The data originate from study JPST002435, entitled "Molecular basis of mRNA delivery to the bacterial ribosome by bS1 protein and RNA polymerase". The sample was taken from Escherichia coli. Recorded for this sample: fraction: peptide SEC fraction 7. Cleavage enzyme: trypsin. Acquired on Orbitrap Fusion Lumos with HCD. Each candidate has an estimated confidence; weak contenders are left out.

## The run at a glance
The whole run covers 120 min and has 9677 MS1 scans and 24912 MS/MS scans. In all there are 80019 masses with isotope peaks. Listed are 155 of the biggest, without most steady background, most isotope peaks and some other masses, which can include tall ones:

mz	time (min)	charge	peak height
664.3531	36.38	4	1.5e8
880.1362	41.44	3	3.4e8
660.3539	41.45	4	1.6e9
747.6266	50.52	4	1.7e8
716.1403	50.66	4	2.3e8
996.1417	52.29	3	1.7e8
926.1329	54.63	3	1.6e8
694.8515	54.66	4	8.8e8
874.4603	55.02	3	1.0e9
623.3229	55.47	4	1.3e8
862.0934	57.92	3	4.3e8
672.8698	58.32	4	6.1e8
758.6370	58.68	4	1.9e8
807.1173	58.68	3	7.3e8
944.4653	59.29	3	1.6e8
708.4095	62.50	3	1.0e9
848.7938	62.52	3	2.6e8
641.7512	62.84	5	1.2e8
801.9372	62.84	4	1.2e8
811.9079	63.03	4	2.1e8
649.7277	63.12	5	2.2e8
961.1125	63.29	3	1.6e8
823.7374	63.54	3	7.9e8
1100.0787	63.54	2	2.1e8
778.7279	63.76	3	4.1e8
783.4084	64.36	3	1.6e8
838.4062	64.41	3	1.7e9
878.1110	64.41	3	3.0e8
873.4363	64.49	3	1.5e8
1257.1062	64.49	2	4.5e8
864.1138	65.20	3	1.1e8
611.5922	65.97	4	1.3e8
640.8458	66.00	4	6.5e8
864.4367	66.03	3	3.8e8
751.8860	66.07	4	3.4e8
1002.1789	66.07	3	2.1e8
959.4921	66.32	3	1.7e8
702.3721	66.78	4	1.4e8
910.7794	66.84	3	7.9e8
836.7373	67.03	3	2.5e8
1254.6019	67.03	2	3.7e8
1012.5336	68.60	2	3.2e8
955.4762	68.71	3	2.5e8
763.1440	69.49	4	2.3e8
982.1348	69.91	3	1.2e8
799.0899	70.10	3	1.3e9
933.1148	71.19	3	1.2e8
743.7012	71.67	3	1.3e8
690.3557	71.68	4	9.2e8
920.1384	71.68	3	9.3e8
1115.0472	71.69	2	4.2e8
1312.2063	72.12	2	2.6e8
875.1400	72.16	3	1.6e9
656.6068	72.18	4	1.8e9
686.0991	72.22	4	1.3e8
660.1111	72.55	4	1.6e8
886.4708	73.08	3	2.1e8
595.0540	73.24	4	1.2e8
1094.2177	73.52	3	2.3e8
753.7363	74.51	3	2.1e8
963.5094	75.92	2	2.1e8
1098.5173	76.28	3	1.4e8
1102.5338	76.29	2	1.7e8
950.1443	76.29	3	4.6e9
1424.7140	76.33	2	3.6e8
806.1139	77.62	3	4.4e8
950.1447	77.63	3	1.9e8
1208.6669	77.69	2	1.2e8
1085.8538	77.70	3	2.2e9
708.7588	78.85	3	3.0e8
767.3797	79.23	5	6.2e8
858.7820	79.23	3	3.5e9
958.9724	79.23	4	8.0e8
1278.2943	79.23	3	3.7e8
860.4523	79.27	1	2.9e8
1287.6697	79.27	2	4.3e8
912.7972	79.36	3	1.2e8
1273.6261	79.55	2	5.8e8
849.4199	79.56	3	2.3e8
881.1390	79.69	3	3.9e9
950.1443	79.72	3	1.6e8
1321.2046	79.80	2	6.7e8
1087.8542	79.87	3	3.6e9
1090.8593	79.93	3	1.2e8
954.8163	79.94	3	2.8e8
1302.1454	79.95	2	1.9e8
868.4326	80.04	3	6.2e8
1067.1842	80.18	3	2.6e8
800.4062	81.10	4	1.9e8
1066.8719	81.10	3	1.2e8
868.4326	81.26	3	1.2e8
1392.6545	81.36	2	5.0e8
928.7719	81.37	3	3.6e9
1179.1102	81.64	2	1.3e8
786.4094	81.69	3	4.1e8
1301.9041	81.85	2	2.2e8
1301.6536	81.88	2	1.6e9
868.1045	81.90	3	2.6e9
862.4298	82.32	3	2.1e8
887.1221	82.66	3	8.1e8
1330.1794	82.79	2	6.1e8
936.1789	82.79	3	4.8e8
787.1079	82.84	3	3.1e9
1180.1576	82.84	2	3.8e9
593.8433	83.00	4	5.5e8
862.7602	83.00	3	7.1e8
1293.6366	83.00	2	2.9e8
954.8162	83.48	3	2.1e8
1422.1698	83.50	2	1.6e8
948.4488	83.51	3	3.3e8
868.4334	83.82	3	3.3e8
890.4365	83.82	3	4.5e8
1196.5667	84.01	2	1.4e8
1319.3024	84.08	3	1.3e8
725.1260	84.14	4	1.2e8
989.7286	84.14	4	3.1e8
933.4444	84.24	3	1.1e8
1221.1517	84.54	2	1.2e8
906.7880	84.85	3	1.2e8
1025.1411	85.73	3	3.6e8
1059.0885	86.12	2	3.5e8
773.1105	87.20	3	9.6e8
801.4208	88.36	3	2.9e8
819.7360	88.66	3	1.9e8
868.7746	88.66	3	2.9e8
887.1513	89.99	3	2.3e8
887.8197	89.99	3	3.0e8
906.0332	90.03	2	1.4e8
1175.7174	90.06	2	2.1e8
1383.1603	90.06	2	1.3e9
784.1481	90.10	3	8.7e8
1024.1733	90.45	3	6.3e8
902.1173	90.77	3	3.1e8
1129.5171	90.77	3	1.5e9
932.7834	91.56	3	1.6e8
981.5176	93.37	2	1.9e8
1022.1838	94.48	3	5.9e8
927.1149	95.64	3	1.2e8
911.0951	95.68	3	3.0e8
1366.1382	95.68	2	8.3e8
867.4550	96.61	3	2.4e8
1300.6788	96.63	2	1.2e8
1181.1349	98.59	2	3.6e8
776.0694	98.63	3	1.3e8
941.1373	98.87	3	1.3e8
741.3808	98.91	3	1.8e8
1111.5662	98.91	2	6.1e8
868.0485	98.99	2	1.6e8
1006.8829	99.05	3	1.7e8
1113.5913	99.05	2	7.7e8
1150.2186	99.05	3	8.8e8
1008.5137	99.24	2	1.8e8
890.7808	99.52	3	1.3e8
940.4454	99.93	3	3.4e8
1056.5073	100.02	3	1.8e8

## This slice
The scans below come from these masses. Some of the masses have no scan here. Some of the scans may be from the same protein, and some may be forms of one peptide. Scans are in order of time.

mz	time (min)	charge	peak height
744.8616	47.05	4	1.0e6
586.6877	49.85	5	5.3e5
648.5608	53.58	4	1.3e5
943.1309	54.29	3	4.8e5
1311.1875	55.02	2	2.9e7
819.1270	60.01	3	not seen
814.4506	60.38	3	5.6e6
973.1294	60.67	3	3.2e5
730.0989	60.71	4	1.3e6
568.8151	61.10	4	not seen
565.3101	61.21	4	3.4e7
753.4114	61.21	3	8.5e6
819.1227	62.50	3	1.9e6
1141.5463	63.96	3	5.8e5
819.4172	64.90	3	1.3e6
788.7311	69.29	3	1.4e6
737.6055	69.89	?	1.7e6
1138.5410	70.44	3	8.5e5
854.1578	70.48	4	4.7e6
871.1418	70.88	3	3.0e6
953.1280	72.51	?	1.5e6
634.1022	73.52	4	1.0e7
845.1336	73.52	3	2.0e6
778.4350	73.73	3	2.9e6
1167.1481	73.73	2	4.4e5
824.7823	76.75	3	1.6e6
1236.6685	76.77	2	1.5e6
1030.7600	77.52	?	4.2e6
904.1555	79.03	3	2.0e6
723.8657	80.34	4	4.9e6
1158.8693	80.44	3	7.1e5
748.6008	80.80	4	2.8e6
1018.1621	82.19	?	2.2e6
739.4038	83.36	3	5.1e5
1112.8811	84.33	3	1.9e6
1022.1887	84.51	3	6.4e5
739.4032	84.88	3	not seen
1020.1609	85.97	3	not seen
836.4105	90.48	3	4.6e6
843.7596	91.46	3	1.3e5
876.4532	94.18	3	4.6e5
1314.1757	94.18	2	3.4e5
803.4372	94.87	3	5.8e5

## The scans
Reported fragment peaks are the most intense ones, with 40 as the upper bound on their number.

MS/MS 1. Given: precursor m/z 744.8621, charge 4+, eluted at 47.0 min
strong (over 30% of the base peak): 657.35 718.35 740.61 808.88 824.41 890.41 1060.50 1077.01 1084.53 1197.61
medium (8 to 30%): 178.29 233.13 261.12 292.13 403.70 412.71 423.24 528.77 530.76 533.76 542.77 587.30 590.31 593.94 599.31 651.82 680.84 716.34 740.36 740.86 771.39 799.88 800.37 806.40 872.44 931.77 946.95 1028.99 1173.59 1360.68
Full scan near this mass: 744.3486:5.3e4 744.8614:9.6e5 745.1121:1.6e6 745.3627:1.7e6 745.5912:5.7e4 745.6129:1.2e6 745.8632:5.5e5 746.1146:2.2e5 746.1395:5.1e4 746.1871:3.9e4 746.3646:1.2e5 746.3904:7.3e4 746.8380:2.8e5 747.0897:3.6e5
Top candidate: VLHGMQGTPYIYQGEEIGMTNPHFTR
Conf.: highly likely
Next best: nothing close
Protein: Trehalose-6-phosphate hydrolase (treC, P28904)
Assignments:
233.13,internal-PY-CO
261.12,internal-PY
292.13,internal-YQ
403.70,b8-H2O++
412.71,b8++
423.24,y3
530.76,y9++
533.76,b10-H2O++
542.77,b10++
587.30,y10++
590.31,b11-H2O++
593.94,y15+++
599.31,b11++
651.82,y11++
657.35,y5
680.84,b12++
716.34,y12++
718.35,y18+++
740.36,prec-H2O++++
740.61,prec-NH3++++
740.86,prec-NH3++++ isotope
771.39,y6
799.88,y14-H2O++
800.37,y14-NH3++
806.40,b8-H2O
808.88,y14++
824.41,b8
872.44,y7
890.41,y15++
946.95,y16++
1060.50,y9
1077.01,y18++
1084.53,b10
1173.59,y10
1197.61,b11
1360.68,b12

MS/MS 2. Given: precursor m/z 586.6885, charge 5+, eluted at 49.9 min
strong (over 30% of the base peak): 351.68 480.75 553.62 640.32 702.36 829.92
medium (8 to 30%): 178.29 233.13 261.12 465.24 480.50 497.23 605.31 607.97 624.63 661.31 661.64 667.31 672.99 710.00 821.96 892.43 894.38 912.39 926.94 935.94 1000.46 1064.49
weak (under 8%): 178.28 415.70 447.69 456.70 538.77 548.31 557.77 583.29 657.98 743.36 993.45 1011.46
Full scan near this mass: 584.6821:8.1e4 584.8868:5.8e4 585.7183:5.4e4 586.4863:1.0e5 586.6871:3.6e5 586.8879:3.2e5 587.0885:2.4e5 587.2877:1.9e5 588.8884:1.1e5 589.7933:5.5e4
Top candidate: MRHYEIVFMVHPDQSEQVPGMIER as its M+1 isotope
Conf.: highly likely
Next best: nothing close
Protein: Small ribosomal subunit protein bS6 (rpsF, P0A4D1)
Assignments:
351.68,y6++
415.70,b6++
465.24,b7++
538.77,b8++
605.31,y5
667.31,b16+++
702.36,y6
710.00,b17+++
743.36,y13++
892.43,b14++
926.94,y16++
935.94,b15++
1000.46,b16++
1064.49,b17++

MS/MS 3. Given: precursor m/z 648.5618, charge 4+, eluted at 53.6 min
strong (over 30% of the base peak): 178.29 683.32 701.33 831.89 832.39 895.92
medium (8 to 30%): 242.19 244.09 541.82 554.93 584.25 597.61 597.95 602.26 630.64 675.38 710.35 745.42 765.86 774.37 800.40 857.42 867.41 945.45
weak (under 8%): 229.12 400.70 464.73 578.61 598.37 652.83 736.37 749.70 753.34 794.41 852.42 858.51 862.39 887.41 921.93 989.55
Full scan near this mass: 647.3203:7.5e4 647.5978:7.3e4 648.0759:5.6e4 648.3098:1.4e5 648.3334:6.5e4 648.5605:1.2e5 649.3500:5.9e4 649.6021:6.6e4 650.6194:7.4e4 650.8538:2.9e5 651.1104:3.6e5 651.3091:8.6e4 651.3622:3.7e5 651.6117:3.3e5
Top candidate: EHFTSVVGADQDDAEMLAEELRK as its M+1 isotope
Conf.: almost certain
Next best: nothing close
Protein: Catabolite repressor/activator (cra, P0ACP3)
Assignments:
244.09,internal-DQ
400.70,b7++
464.73,b9++
554.93,y14+++
578.61,y15+++
584.25,b5-H2O
597.61,y16+++
597.95,y16+++ isotope
602.26,b5
630.64,y17+++
652.83,y11++
683.32,b6-H2O
701.33,b6
710.35,y12++
745.42,y6
765.86,y13-NH3++
774.37,y13++
800.40,b7
831.89,y14++
832.39,y14++ isotope
857.42,b8
858.51,y7
867.41,y15++
887.41,y16-NH3++
895.92,y16++
945.45,y17++
989.55,y8

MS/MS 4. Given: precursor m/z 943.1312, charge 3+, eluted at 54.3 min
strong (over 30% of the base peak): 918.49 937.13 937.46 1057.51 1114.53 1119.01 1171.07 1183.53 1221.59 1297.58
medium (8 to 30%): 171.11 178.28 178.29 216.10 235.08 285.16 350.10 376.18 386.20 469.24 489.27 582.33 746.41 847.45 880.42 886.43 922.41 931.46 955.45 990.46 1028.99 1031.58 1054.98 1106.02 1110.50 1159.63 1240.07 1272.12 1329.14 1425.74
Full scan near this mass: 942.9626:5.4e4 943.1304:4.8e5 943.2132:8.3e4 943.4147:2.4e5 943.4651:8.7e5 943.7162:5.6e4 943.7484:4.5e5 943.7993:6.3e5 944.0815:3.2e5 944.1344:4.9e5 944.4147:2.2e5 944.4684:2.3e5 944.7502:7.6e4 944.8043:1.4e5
Top candidate: AVNTTLNGGEQWMHEGAIATGTVINDK
Conf.: almost certain
Next best: nothing close
Protein: Antigen 43 (flu, P39180)
Assignments:
171.11,b2
216.10,internal-NT
285.16,b3
376.18,y3
386.20,b4
469.24,b5-H2O
489.27,y4
582.33,b6-H2O
746.41,y7
847.45,y8
886.43,y25+++
918.49,y9
937.13,prec-H2O+++
937.46,prec-NH3+++
955.45,b18++
1028.99,y19++
1031.58,y10
1057.51,y20++
1106.02,y21-NH3++
1114.53,y21++
1159.63,y12
1171.07,y22++
1221.59,y23++
1272.12,y24++
1329.14,y25++
1425.74,y14

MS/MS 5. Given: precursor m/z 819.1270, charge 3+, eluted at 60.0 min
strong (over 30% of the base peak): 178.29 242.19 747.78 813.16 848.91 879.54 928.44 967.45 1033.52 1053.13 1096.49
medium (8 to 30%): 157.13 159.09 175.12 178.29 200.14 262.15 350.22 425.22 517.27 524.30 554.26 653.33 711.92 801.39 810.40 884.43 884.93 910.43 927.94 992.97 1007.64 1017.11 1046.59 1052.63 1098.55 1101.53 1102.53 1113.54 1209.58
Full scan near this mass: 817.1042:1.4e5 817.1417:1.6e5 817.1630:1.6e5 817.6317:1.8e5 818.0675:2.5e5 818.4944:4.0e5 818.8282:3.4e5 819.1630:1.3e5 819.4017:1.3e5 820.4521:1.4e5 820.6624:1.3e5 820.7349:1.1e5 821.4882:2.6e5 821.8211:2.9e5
Top candidate: no confident match

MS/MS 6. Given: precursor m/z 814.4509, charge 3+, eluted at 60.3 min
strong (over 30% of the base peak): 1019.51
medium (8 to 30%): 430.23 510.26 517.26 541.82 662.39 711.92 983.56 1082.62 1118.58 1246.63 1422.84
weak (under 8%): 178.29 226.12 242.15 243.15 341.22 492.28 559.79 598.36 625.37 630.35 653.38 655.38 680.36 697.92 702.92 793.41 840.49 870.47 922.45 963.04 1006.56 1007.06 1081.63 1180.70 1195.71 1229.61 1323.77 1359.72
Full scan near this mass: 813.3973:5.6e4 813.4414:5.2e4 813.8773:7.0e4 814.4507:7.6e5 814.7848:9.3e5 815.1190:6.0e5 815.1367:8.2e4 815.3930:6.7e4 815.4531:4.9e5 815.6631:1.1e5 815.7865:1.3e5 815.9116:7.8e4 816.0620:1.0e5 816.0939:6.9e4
Top candidate: NKPATLSTGLVIQVPEYLSPGEK
Conf.: almost certain
Next best: nothing close
Protein: Elongation factor P-like protein (yeiP, P0A6P0)
Assignments:
226.12,b2-NH3
242.15,internal-IQ
243.15,b2
341.22,internal-VIQ
430.23,y4
492.28,b10++
510.26,y9++
517.26,y5
541.82,b11++
559.79,y10++
598.36,b12++
625.37,b6
630.35,y6
653.38,b13-H2O++
662.39,b13++
680.36,y12++
702.92,b14-H2O++
711.92,b14++
793.41,y7
870.47,b9
922.45,y8
963.04,b18++
983.56,b10
1006.56,b19++
1007.06,y19-H2O++
1019.51,y9
1082.62,b11
1118.58,y10
1195.71,b12
1229.61,y11-NH3
1246.63,y11
1323.77,b13
1359.72,y12
1422.84,b14

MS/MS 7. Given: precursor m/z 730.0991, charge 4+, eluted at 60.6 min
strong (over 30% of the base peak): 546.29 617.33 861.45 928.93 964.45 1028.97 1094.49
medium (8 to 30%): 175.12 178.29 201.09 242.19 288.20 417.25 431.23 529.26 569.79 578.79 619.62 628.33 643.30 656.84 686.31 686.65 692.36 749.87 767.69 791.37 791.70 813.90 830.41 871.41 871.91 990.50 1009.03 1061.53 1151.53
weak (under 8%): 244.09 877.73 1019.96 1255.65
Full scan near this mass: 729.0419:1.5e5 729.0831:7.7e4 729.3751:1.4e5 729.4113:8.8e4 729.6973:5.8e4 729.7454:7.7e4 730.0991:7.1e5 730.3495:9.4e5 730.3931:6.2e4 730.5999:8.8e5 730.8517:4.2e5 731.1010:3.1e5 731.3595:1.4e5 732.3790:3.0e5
Top candidate: ALDREHFTSVVGADQDDAEMLAEELR
Conf.: almost certain
Next best: nothing close
Protein: Catabolite repressor/activator (cra, P0ACP3)
Assignments:
175.12,y1
201.09,internal-AE
244.09,internal-DQ
288.20,y2
417.25,y3
431.23,y7++
529.26,b9++
546.29,y4
569.79,b10-H2O++
578.79,b10++
617.33,y5
619.62,b17+++
628.33,b11++
643.30,b18+++
656.84,b12++
686.31,b19+++
686.65,b19+++ isotope
692.36,b13++
749.87,b14++
767.69,b21+++
791.37,b22+++
791.70,b22+++ isotope
813.90,b15++
861.45,y7
871.41,b16++
871.91,b16++ isotope
928.93,b17++
964.45,b18++
990.50,y8
1019.96,b19-H2O++
1028.97,b19++
1061.53,y9
1094.49,b20++
1255.65,b11

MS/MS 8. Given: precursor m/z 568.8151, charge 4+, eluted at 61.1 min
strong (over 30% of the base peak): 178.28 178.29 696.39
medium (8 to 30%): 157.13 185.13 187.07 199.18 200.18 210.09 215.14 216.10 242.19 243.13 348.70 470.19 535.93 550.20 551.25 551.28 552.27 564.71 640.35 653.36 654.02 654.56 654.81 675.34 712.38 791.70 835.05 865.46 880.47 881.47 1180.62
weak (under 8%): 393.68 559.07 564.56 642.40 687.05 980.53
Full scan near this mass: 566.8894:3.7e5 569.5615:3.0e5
Top candidate: unidentified

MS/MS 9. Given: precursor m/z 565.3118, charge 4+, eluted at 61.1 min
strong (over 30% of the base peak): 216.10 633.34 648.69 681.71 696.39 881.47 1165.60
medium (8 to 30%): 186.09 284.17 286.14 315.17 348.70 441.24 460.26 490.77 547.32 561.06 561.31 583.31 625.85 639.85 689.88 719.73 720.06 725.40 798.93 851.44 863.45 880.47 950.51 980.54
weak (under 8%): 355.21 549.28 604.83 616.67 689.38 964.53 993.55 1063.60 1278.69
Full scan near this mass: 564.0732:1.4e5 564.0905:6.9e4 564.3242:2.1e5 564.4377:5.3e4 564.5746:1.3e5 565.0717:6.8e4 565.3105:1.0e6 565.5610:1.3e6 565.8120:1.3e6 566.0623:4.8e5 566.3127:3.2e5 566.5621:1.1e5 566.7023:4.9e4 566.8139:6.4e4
Top candidate: TNVPHIFAIGDIVGQPMLAHK
Conf.: almost certain
Next best: nothing close
Protein: Dihydrolipoyl dehydrogenase (lpdA, P0A9P2)
Assignments:
186.09,internal-GQ
216.10,b2
284.17,y2
286.14,internal-IGD
315.17,b3
348.70,y6++
355.21,y3
441.24,y8++
460.26,y13+++
490.77,y9++
547.32,y10++
549.28,b5
561.06,prec-NH3++++
561.31,prec-NH3++++ isotope
583.31,b11++
604.83,y11++
633.34,y12++
639.85,b12++
648.69,y18+++
681.71,y19+++
689.38,b13++
689.88,y13++
696.39,y6
719.73,y20+++
720.06,y20+++ isotope
725.40,y14++
798.93,y15++
863.45,b8-NH3
880.47,b8
881.47,y8
980.54,y9
993.55,b9
1165.60,b11
1278.69,b12

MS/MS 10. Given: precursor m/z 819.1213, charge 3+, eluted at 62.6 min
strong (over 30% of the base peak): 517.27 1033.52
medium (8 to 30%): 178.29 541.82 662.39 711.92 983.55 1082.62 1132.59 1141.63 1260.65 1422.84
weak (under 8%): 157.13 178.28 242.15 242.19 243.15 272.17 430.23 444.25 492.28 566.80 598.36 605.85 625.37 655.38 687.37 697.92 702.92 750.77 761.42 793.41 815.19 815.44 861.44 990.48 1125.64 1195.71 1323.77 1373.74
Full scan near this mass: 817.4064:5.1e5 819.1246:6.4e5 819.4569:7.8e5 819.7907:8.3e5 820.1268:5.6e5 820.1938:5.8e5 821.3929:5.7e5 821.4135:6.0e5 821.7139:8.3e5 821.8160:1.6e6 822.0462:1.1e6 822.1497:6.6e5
Top candidate: NKPATLSTGLVIQVPE[Methyl]YLSPGEK
Conf.: about even
Next best: nothing close
Protein: Elongation factor P-like protein (yeiP, P0A6P0), if the peptide is right
Assignments:
242.15,internal-IQ
243.15,b2
430.23,y4
492.28,b10++
517.27,y5
541.82,b11++
566.80,y10++
598.36,b12++
625.37,b6
662.39,b13++
687.37,y12++
702.92,b14-H2O++
711.92,b14++
793.41,y7
983.55,b10
1033.52,y9
1082.62,b11
1132.59,y10
1195.71,b12
1260.65,y11
1323.77,b13
1373.74,y12
1422.84,b14

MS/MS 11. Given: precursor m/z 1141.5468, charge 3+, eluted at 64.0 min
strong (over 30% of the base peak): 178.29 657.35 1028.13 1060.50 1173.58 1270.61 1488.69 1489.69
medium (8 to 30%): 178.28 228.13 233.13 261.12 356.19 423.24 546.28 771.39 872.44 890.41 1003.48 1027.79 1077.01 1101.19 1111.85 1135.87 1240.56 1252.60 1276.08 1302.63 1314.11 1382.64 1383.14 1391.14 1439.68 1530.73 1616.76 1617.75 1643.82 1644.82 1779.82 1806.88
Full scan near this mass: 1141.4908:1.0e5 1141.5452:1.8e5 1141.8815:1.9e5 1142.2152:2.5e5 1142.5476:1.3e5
Compared with scan 1, the neutral mass is about 446.20 Da heavier. Recurring here: that scan's y3, y5, y6, y7, y9, y10, y15++ and y18++. Moved by the same mass: scan 1's b8 to 1270.61 (b12 here), b10 to 1530.73 (b14 here), b11 to 1643.82 (b15 here), b12 to 1806.88 (b16 here).
Top candidate: MLAMVLHGMQGTPYIYQGEEIGMTNPHFTR
Conf.: almost certain
Next best: nothing close
Protein: Trehalose-6-phosphate hydrolase (treC, P28904)
Assignments:
233.13,internal-PY-CO
261.12,internal-PY
423.24,y3
546.28,b5
657.35,y5
771.39,y6
872.44,y7
890.41,y15++
1003.48,y8
1060.50,y9
1077.01,y18++
1135.87,prec-NH3+++
1173.58,y10
1252.60,b12-H2O
1270.61,b12
1302.63,y11
1314.11,y23++
1382.64,y24++
1383.14,y24++ isotope
1488.69,y13
1489.69,y13 isotope
1530.73,b14
1616.76,y14
1617.75,y14 isotope
1643.82,b15
1644.82,b15 isotope
1779.82,y15
1806.88,b16

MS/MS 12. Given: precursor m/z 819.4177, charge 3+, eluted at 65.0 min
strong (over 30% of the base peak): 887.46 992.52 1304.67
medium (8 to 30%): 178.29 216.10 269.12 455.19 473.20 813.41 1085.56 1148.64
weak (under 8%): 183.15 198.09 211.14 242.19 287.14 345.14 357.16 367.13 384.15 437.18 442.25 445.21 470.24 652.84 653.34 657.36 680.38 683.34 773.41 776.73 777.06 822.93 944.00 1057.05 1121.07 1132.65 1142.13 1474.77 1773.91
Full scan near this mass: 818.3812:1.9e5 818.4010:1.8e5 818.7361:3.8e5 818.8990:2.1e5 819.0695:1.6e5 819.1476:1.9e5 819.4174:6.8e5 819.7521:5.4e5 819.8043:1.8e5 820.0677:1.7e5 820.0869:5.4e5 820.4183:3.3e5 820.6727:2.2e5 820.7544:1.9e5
Top candidate: GASAGEPIPMAGIPYHAVENYLAK
Conf.: highly likely
Next best: nothing close
Protein: DNA mismatch repair protein MutS (mutS, P23909)
Assignments:
183.15,internal-PI-CO
198.09,b3-H2O
211.14,internal-PI
216.10,b3
269.12,b4-H2O
287.14,b4
345.14,internal-SAGE
357.16,internal-PMAG
445.21,a6
455.19,b6-H2O
470.24,internal-PMAGI
473.20,b6
652.84,y11++
653.34,y11++ isotope
683.34,b8
773.41,y14++
776.73,y22+++
777.06,y22+++ isotope
813.41,prec-H2O+++
887.46,y16++
944.00,y17++
992.52,y18++
1057.05,y19++
1085.56,y20++
1121.07,y21++
1304.67,y11
1474.77,y13
1773.91,y16

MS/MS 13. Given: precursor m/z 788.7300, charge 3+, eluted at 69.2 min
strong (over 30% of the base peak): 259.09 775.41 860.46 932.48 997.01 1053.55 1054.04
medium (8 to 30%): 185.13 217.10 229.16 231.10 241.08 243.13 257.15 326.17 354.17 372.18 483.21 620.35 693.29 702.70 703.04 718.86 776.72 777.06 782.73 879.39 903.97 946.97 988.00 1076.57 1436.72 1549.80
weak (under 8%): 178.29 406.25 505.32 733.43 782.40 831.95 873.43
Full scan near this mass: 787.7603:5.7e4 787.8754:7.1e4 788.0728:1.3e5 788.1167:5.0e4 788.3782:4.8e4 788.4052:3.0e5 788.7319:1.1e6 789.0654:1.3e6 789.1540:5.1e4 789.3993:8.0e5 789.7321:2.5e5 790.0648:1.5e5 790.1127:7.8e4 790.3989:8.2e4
Top candidate: no confident match

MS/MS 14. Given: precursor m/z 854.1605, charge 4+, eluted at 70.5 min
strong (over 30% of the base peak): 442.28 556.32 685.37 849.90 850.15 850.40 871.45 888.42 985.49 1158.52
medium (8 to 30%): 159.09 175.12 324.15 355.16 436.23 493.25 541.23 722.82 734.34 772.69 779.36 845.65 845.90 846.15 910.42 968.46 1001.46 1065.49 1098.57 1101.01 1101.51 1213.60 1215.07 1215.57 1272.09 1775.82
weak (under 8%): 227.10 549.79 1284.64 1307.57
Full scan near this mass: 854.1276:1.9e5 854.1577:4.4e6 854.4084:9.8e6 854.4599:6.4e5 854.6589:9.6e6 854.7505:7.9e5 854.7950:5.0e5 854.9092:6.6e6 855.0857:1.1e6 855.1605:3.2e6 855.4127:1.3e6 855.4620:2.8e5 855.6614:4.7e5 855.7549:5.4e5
Top candidate: WHAESEQYYLHLFAPEQADLNWENPAVR
Conf.: almost certain
Next best: nothing close
Protein: Trehalose-6-phosphate hydrolase (treC, P28904)
Assignments:
159.09,imm(W)
175.12,y1
227.10,internal-PE
324.15,b2
355.16,internal-PEQ
436.23,y7++
442.28,y4
493.25,y8++
541.23,internal-PEQAD
549.79,y9++
556.32,y5
685.37,y6
722.82,b11++
734.34,b18+++
772.69,b19+++
779.36,b12++
849.90,prec-NH3++++
850.15,prec-NH3++++ isotope
850.40,prec-NH3++++ 2nd isotope
871.45,y7
888.42,b14++
910.42,b22+++
968.46,y8-NH3
985.49,y8
1001.46,b16++
1065.49,b17++
1098.57,y9
1101.01,b18++
1101.51,b18++ isotope
1158.52,b19++
1213.60,y10
1215.07,b20++
1215.57,b20++ isotope
1272.09,b21++
1284.64,y11
1307.57,b10
1775.82,b14

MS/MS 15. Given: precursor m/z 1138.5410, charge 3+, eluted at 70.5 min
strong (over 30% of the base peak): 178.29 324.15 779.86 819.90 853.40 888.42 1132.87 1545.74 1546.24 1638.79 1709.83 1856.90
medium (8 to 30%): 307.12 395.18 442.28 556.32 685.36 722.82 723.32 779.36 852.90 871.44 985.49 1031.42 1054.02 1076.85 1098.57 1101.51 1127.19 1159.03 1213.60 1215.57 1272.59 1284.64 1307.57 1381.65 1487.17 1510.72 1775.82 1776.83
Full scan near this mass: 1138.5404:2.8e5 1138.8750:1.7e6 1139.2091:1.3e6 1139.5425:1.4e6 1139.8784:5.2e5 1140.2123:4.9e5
The same neutral mass as scan 14, in a different charge state and at about the same time. The peaks in common include that scan's y4, y5, y6, y7, y8, y9, y10 and y11.
Top candidate: WHAESEQYYLHLFAPEQADLNWENPAVR
Conf.: almost certain
Next best: nothing close
Protein: Trehalose-6-phosphate hydrolase (treC, P28904)
Assignments:
324.15,b2
395.18,b3
442.28,y4
556.32,y5
685.36,y6
722.82,b11++
723.32,b11++ isotope
779.36,b12++
779.86,b12++ isotope
819.90,y14++
852.90,b13++
853.40,b13++ isotope
871.44,y7
888.42,b14++
985.49,y8
1031.42,b8
1054.02,y18++
1098.57,y9
1132.87,prec-NH3+++
1213.60,y10
1284.64,y11
1307.57,b10
1545.74,y26++
1546.24,y26++ isotope
1638.79,y14
1709.83,y15
1775.82,b14
1776.83,b14 isotope
1856.90,y16

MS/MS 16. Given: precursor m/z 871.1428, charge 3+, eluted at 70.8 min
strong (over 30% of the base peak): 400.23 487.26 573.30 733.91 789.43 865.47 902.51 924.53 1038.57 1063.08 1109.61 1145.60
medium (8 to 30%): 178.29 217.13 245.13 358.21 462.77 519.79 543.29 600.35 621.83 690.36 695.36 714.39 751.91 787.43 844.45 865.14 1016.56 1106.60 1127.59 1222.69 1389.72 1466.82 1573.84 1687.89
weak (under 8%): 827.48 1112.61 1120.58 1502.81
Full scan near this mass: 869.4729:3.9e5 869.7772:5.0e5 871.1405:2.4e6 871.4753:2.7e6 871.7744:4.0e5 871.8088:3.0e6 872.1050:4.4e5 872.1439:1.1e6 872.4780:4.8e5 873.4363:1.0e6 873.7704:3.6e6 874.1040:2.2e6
Top candidate: HPVVEQVLNEPFIANPLNLSPQR
Conf.: almost certain
Next best: nothing close
Protein: DNA mismatch repair protein MutS (mutS, P23909)
Assignments:
217.13,b4++
245.13,internal-PF
358.21,internal-PFI
400.23,y3
462.77,y8++
487.26,y4
519.79,y9++
543.29,internal-PFIAN
573.30,b10++
600.35,y5
621.83,b11++
690.36,b6
695.36,b12++
714.39,y6
733.91,y13++
751.91,b13++
787.43,b14++
789.43,b7
827.48,y7
844.45,b15++
865.14,prec-H2O+++
865.47,prec-NH3+++
902.51,b8
924.53,y8
1016.56,b9
1038.57,y9
1063.08,b19++
1106.60,b20++
1109.61,y10
1127.59,b10-H2O
1145.60,b10
1222.69,y11
1389.72,b12
1466.82,y13
1502.81,b13
1573.84,b14
1687.89,b15

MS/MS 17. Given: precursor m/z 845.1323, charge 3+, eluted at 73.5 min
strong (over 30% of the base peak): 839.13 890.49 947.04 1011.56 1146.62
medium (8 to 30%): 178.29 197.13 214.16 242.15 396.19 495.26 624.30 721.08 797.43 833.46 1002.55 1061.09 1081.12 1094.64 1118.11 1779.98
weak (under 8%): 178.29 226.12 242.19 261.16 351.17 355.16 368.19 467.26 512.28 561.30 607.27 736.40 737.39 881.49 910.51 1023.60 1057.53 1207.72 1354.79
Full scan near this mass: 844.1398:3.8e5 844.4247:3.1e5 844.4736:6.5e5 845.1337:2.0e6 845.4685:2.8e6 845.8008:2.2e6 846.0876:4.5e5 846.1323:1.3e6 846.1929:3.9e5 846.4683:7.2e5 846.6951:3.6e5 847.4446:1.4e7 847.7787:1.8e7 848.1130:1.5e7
Top candidate: QIGNVELPQEAFLAILHVGKDNK
Conf.: almost certain
Next best: nothing close
Protein: Elongation factor 4 (lepA, P60787)
Assignments:
214.16,a2
226.12,internal-PQ
242.15,b2
261.16,y2
355.16,internal-PQE
396.19,b4-NH3
495.26,b5-NH3
512.28,b5
561.30,y5
624.30,b6-NH3
736.40,b7-H2O
737.39,b7-NH3
797.43,y7
833.46,b8-H2O
839.13,prec-H2O+++
881.49,y16-H2O++
890.49,y16++
910.51,y8
947.04,y17++
1002.55,y18-H2O++
1011.56,y18++
1023.60,y9
1061.09,y19++
1094.64,y10
1118.11,y20++
1146.62,y21++
1207.72,y11
1354.79,y12
1779.98,y16

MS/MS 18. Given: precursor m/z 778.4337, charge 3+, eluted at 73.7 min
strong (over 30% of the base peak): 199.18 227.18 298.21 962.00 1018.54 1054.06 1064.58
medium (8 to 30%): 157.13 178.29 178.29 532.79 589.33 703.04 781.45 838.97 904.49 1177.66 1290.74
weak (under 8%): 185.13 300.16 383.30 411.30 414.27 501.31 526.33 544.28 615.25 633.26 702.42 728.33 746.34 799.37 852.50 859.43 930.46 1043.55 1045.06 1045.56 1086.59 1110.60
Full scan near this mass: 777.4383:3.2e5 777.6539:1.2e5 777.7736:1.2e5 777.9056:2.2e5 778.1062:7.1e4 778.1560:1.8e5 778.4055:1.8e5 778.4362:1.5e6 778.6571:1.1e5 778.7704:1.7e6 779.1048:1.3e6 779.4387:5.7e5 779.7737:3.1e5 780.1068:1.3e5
Top candidate: LIAIDMDGTLLLPDHTISPAVK
Conf.: almost certain
Next best: nothing close
Protein: Sugar phosphatase YidA (yidA, P0A8Y5)
Assignments:
157.13,internal-IA-CO
185.13,internal-IA
199.18,a2
227.18,b2
298.21,b3
300.16,internal-AID
383.30,a4
411.30,b4
414.27,y4
501.31,y5
526.33,b5
532.79,y10++
589.33,y11++
702.42,y13++
703.04,y20+++
781.45,y15++
838.97,y16++
852.50,y8
904.49,y17++
930.46,b9
962.00,y18++
1018.54,y19++
1043.55,b10
1045.06,y20-H2O++
1045.56,y20-NH3++
1054.06,y20++
1064.58,y10
1110.60,y21++
1177.66,y11
1290.74,y12

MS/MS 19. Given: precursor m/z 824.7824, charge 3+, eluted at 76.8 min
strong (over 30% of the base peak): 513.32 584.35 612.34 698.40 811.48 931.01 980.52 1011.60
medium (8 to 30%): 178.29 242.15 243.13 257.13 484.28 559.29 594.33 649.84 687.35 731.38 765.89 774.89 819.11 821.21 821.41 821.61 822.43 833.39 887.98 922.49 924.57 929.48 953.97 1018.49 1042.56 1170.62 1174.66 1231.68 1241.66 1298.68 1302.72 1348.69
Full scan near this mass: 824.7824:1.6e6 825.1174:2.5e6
Top candidate: ELLQQPGYIQAGYSLLNAPVAAR
Conf.: almost certain
Next best: nothing close
Protein: Selenocysteine-specific elongation factor (selB, P14081)
Assignments:
242.15,internal-LQ
243.13,b2
257.13,internal-QQ
484.28,b4
513.32,y5
559.29,internal-PGYIQ
584.35,y6
594.33,b5-H2O
612.34,b5
698.40,y7
811.48,y8
819.11,prec-NH3+++
922.49,y18-NH3++
924.57,y9
929.48,b8
931.01,y18++
1011.60,y10
1042.56,b9
1170.62,b10
1174.66,y11
1231.68,y12
1241.66,b11
1298.68,b12
1302.72,y13

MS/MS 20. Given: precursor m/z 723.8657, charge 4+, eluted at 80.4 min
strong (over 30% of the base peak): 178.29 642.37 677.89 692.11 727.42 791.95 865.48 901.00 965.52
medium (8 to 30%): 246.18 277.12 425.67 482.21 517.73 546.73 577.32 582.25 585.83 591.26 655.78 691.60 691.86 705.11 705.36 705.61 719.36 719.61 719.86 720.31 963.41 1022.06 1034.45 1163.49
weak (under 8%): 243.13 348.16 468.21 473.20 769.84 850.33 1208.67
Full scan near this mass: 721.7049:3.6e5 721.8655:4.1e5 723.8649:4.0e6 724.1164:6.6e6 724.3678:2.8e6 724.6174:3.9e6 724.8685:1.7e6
Top candidate: unknown

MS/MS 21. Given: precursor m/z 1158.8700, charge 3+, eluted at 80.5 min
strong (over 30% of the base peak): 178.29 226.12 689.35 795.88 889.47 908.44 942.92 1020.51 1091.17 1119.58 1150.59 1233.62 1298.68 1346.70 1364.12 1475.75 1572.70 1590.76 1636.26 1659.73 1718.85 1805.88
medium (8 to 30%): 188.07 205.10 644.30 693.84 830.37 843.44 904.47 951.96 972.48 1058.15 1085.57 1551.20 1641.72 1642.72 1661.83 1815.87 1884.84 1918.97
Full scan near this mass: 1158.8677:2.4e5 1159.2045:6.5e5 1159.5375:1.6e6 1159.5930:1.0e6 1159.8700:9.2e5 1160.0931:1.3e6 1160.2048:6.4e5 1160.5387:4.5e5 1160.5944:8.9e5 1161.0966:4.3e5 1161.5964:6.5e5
Top candidate: GNWQLVMHNYEEASPQPC[Carbamidomethyl]AMNLRPFEAVW
Conf.: highly likely
Next best: nothing close
Protein: Trehalose-6-phosphate hydrolase (treC, P28904)
Assignments:
205.10,y1
226.12,internal-PQ
795.88,y13++
830.37,b14++
904.47,y7
908.44,y15++
942.92,b16++
951.96,y16++
1364.12,b23++
1572.70,b13
1590.76,y13
1641.72,b14-H2O
1642.72,b14-H2O isotope
1659.73,b14
1815.87,y15
1884.84,b16

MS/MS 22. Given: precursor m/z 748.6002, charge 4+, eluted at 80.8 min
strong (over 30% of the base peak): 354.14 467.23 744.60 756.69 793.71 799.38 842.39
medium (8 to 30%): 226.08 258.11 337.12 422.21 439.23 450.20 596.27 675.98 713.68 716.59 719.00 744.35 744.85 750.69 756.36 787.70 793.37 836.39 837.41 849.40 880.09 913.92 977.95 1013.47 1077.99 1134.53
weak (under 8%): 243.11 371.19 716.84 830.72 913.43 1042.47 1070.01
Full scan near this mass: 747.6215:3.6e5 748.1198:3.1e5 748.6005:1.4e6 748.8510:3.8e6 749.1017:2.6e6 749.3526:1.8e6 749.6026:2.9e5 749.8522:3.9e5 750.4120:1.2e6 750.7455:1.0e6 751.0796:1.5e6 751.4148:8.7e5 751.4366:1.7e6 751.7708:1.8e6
Top candidate: no peptide assigned

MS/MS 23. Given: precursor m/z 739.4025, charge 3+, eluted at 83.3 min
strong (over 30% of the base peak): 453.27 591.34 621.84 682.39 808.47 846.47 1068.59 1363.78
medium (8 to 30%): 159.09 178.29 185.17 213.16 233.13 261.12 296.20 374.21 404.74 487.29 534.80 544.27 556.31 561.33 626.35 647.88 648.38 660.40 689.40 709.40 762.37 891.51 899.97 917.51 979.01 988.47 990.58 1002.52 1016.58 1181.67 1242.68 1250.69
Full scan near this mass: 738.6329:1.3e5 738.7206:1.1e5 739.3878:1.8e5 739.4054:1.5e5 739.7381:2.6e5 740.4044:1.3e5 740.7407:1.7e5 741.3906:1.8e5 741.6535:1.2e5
Top candidate: VIPSIAYTEPEVAWVGLTE[Methyl]K
Conf.: less likely
Next best: nothing close
Protein: Dihydrolipoyl dehydrogenase (lpdA, P0A9P2), if the peptide is right
Assignments:
159.09,imm(W)
185.17,a2
213.16,b2
561.33,y5
621.84,y11++
660.40,y6
846.47,y7
917.51,y8
1002.52,y18++
1016.58,y9
1242.68,y11

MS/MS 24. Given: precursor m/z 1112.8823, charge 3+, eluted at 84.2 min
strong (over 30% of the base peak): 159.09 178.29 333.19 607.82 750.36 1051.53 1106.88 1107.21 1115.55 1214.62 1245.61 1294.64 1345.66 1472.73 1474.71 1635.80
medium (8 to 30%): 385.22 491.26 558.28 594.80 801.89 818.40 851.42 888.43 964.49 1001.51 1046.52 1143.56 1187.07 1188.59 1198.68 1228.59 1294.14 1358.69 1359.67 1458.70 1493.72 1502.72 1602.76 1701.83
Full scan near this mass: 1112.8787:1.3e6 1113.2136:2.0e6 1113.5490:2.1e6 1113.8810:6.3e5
Top candidate: RLDTLC[Carbamidomethyl]ELNVMEQVYNLGHSTIMQSAWK
Conf.: almost certain
Next best: nothing close
Protein: Carbonic anhydrase 2 (can, P61517)
Assignments:
159.09,imm(W)
333.19,y2
385.22,b3
491.26,y4
558.28,b9++
594.80,y10++
607.82,b10++
750.36,y6
801.89,b13++
818.40,y14++
851.42,b14++
888.43,b7
964.49,y8
1001.51,b8
1046.52,b17++
1051.53,y9
1106.88,prec-H2O+++
1107.21,prec-NH3+++
1115.55,b9
1143.56,b19++
1187.07,b20++
1188.59,y10
1214.62,b10
1228.59,y11-NH3
1245.61,y11
1294.14,b22++
1294.64,b22++ isotope
1345.66,b11
1358.69,y12
1359.67,b23++
1458.70,b25-NH3++
1472.73,y13
1474.71,b12
1493.72,b26-H2O++
1502.72,b26++
1602.76,b13
1635.80,y14
1701.83,b14

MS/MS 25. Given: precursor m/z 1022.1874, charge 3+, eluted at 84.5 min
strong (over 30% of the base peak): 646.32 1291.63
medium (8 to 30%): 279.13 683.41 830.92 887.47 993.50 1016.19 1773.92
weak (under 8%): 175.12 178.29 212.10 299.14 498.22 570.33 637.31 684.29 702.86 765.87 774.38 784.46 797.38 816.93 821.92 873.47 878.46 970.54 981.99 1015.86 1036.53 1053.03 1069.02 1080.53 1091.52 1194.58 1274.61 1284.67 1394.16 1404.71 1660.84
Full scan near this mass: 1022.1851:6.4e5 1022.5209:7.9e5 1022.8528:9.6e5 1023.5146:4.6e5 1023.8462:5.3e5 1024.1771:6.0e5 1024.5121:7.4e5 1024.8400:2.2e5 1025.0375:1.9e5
Top candidate: KQEAILTWGNYQDLLPNSPVLWC[Carbamidomethyl]YR
Conf.: almost certain
Next best: nothing close
Protein: Trehalose-6-phosphate hydrolase (treC, P28904)
Assignments:
175.12,y1
212.10,internal-PN
299.14,internal-PNS
498.22,y3
570.33,b5
637.31,y10-H2O++
646.32,y10++
683.41,b6
684.29,y4
702.86,y11++
765.87,b13-NH3++
774.38,b13++
784.46,b7
797.38,y5
821.92,b14-H2O++
830.92,b14++
878.46,b15-H2O++
887.47,b15++
970.54,b8
993.50,y7
1036.53,b18++
1080.53,y8
1194.58,y9
1274.61,y10-NH3
1291.63,y10
1404.71,y11
1660.84,b14
1773.92,b15

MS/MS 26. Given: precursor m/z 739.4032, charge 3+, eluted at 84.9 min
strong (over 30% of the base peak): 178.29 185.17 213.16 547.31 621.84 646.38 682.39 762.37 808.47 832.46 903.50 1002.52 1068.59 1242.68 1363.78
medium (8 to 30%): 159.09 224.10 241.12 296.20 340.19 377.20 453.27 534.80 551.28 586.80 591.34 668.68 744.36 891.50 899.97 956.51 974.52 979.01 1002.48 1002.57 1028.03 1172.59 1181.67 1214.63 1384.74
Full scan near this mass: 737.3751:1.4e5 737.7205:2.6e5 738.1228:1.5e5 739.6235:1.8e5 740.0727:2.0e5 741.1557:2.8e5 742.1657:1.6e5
Top candidate: VIPSIAYTEPE[Methyl]VAWVGLTEK
Conf.: about even
Next best: nothing close
Protein: Dihydrolipoyl dehydrogenase (lpdA, P0A9P2), if the peptide is right
Assignments:
159.09,imm(W)
185.17,a2
213.16,b2
241.12,internal-PE[Methyl]
340.19,internal-PE[Methyl]V
377.20,y3
547.31,y5
621.84,y11++
646.38,y6
668.68,y18+++
832.46,y7
903.50,y8
956.51,b9-H2O
974.52,b9
1002.52,y18++
1002.57,y9
1214.63,b11
1242.68,y11
1384.74,b13

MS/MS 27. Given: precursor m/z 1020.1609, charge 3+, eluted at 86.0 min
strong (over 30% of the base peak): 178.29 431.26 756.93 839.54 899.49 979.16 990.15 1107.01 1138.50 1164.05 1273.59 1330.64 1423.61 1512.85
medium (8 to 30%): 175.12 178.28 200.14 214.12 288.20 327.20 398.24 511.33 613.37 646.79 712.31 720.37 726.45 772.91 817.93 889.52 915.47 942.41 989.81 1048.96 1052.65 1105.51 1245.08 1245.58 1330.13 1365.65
Top candidate: AAALALGYLSEAEFDSWVRPEQMVGSMK as its M+2 isotope
Conf.: about even
Next best: nothing close
Protein: Fumarate hydratase class II (fumC, Q8X769), if the peptide is right
Assignments:
214.12,b3
327.20,b4
398.24,b5
511.33,b6
1107.01,y19++
1245.08,y21++
1245.58,y21++ isotope
1273.59,y22++
1330.13,y23++
1330.64,y23++ isotope
1365.65,y24++

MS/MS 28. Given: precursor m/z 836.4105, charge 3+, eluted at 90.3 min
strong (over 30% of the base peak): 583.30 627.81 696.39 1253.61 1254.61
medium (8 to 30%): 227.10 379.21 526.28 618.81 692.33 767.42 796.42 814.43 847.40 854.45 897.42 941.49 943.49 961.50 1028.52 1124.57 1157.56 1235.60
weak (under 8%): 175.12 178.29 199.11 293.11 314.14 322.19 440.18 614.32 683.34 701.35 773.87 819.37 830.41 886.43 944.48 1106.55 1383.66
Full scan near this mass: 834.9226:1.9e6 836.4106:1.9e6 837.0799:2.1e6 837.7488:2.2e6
Top candidate: LSLNDASLFYEPESSSALGFGFR
Conf.: almost certain
Next best: nothing close
Protein: Elongation factor 4 (lepA, P60787)
Assignments:
175.12,y1
199.11,internal-EP-CO
227.10,internal-EP
293.11,internal-YE
314.14,internal-PES
322.19,y2
379.21,y3
440.18,internal-FYE
526.28,y4
583.30,y5
614.32,b6
618.81,y12-H2O++
627.81,y12++
683.34,b7-H2O
692.33,y13++
696.39,y6
701.35,b7
767.42,y7
773.87,y14++
796.42,b8-H2O
814.43,b8
830.41,prec-H2O+++
847.40,y15++
854.45,y8
941.49,y9
943.49,b9-H2O
944.48,b9-NH3
961.50,b9
1028.52,y10
1106.55,b10-H2O
1124.57,b10
1157.56,y11
1235.60,b11-H2O
1253.61,b11
1254.61,y12
1383.66,y13

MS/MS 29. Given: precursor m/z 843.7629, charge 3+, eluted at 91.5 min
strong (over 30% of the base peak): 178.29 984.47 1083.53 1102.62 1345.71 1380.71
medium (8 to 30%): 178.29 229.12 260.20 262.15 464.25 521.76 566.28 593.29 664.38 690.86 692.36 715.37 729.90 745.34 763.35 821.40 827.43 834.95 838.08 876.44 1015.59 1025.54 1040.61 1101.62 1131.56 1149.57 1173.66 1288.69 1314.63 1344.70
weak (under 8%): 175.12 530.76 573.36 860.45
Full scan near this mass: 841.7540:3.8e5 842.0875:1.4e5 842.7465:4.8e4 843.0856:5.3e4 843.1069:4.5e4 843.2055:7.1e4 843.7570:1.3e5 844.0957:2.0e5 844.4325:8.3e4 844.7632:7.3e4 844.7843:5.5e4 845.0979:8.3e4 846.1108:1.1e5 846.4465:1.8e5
Top candidate: no peptide assigned

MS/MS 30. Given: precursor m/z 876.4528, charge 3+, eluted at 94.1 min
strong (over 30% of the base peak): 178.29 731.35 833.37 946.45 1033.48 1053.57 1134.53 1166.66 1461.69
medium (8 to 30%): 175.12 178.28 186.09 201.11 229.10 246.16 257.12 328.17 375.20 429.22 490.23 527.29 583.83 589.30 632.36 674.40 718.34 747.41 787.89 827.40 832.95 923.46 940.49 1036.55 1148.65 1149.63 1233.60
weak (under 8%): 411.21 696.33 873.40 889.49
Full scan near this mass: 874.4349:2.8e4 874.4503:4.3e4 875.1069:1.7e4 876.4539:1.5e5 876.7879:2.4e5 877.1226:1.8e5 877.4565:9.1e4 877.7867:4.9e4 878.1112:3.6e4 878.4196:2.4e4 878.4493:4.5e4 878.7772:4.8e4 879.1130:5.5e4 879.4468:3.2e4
Top candidate: ANAATGNLNILLPMVTSLDEVDEAR
Conf.: almost certain
Next best: nothing close
Protein: Phosphoenolpyruvate-dependent phosphotransferase system (ptsP, P37177)
Assignments:
175.12,y1
186.09,b2
201.11,internal-PM-CO
229.10,internal-PM
246.16,y2
257.12,b3
328.17,internal-PMV
375.20,y3
429.22,internal-PMVT
490.23,y4
589.30,y5
696.33,b8-NH3
718.34,y6
731.35,y13++
787.89,y14++
827.40,b9
833.37,y7
923.46,b10-NH3
940.49,b10
946.45,y8
1033.48,y9
1036.55,b11-NH3
1053.57,b11
1134.53,y10
1148.65,b12-H2O
1149.63,b12-NH3
1166.66,b12
1233.60,y11
1461.69,y13

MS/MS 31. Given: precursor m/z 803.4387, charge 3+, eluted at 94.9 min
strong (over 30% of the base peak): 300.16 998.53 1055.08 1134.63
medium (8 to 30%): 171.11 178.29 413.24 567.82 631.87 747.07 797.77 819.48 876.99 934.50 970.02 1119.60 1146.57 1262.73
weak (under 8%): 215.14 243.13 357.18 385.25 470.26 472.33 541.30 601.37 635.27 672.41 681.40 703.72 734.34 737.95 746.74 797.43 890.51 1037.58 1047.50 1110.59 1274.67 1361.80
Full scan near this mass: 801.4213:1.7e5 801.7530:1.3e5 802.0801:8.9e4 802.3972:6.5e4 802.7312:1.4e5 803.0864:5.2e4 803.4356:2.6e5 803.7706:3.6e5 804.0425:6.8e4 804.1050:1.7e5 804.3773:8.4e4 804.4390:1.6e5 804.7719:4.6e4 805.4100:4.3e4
Top candidate: GLELGADDYLVKPFAFAELLAR
Conf.: almost certain
Next best: nothing close
Protein: Transcriptional regulatory protein CusR (cusR, P0AD00)
Assignments:
171.11,b2
215.14,internal-LE-CO
243.13,internal-LE
300.16,b3
357.18,internal-LGAD
385.25,a4
413.24,b4
470.26,b5
472.33,y4
541.30,b6
567.82,y10++
601.37,y5
631.87,y11++
672.41,y6
681.40,y12++
703.72,y19+++
737.95,y13++
746.74,y20+++
747.07,y20+++ isotope
797.43,prec-H2O+++
797.77,prec-NH3+++
819.48,y7
876.99,y15++
890.51,y8
934.50,y16++
970.02,y17++
998.53,y18++
1037.58,y9
1047.50,b10
1055.08,y19++
1110.59,y20-H2O++
1119.60,y20++
1134.63,y10
1146.57,b11
1262.73,y11
1274.67,b12
1361.80,y12

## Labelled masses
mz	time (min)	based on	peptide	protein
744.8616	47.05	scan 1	VLHGMQGTPYIYQGEEIGMTNPHFTR	treC
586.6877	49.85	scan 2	MRHYEIVFMVHPDQSEQVPGMIER as its M+1 isotope	rpsF
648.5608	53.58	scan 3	EHFTSVVGADQDDAEMLAEELRK as its M+1 isotope	cra
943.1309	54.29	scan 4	AVNTTLNGGEQWMHEGAIATGTVINDK	flu
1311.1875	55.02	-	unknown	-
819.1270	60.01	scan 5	unknown	-
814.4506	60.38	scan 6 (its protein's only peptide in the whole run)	NKPATLSTGLVIQVPEYLSPGEK	yeiP (rests on one peptide)
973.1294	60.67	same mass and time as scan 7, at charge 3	ALDREHFTSVVGADQDDAEMLAEELR	cra
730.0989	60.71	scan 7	ALDREHFTSVVGADQDDAEMLAEELR	cra
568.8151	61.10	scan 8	unknown	-
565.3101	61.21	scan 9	TNVPHIFAIGDIVGQPMLAHK	lpdA
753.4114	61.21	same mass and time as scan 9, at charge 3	TNVPHIFAIGDIVGQPMLAHK	lpdA
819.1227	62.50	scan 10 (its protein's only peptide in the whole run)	NKPATLSTGLVIQVPE[Methyl]YLSPGEK (only a guess)	yeiP, if the peptide is right (rests on one peptide)
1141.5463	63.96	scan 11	MLAMVLHGMQGTPYIYQGEEIGMTNPHFTR	treC
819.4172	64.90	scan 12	GASAGEPIPMAGIPYHAVENYLAK	mutS
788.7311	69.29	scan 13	unknown	-
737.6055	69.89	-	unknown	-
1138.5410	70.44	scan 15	WHAESEQYYLHLFAPEQADLNWENPAVR	treC
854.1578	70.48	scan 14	WHAESEQYYLHLFAPEQADLNWENPAVR	treC
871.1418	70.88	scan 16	HPVVEQVLNEPFIANPLNLSPQR	mutS
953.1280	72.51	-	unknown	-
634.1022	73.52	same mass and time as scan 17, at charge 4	QIGNVELPQEAFLAILHVGKDNK	lepA
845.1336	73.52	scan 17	QIGNVELPQEAFLAILHVGKDNK	lepA
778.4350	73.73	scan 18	LIAIDMDGTLLLPDHTISPAVK	yidA
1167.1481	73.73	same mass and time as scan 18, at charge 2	LIAIDMDGTLLLPDHTISPAVK	yidA
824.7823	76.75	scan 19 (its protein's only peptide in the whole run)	ELLQQPGYIQAGYSLLNAPVAAR	selB (rests on one peptide)
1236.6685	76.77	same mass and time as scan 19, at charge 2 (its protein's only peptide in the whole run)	ELLQQPGYIQAGYSLLNAPVAAR	selB (rests on one peptide)
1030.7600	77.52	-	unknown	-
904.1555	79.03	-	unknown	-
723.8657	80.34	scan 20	unknown	-
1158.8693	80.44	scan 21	GNWQLVMHNYEEASPQPC[Carbamidomethyl]AMNLRPFEAVW	treC
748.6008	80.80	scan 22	unknown	-
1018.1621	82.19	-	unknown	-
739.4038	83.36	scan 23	VIPSIAYTEPEVAWVGLTE[Methyl]K (only a guess)	lpdA, if the peptide is right
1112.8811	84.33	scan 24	RLDTLC[Carbamidomethyl]ELNVMEQVYNLGHSTIMQSAWK	can
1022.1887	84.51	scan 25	KQEAILTWGNYQDLLPNSPVLWC[Carbamidomethyl]YR	treC
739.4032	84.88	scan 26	VIPSIAYTEPE[Methyl]VAWVGLTEK (only a guess)	lpdA, if the peptide is right
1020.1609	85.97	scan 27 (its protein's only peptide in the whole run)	AAALALGYLSEAEFDSWVRPEQMVGSMK as its M+2 isotope (uncertain)	fumC, if the peptide is right (rests on one peptide)
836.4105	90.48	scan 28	LSLNDASLFYEPESSSALGFGFR	lepA
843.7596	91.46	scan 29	unknown	-
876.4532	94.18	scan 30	ANAATGNLNILLPMVTSLDEVDEAR	ptsP
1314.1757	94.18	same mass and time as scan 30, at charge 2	ANAATGNLNILLPMVTSLDEVDEAR	ptsP
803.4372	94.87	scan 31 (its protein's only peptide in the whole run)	GLELGADDYLVKPFAFAELLAR	cusR (rests on one peptide)

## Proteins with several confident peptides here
- Scans 1, 11, 14, 15, 21 and 25: 5 peptides of Trehalose-6-phosphate hydrolase (treC, P28904). These scans cover residues 152-179, 346-375, 467-491 and 519-547 of its 551 residues.
- Scans 3 and 7: 2 peptides of Catabolite repressor/activator (cra, P0ACP3). These scans cover residues 150-176 of its 334 residues.
- Scans 12 and 16: 2 peptides of DNA mismatch repair protein MutS (mutS, P23909). These scans cover residues 59-82 and 585-607 of its 853 residues.
- Scans 17 and 28: 2 peptides of Elongation factor 4 (lepA, P60787). These scans cover residues 317-339 and 577-599 of its 599 residues.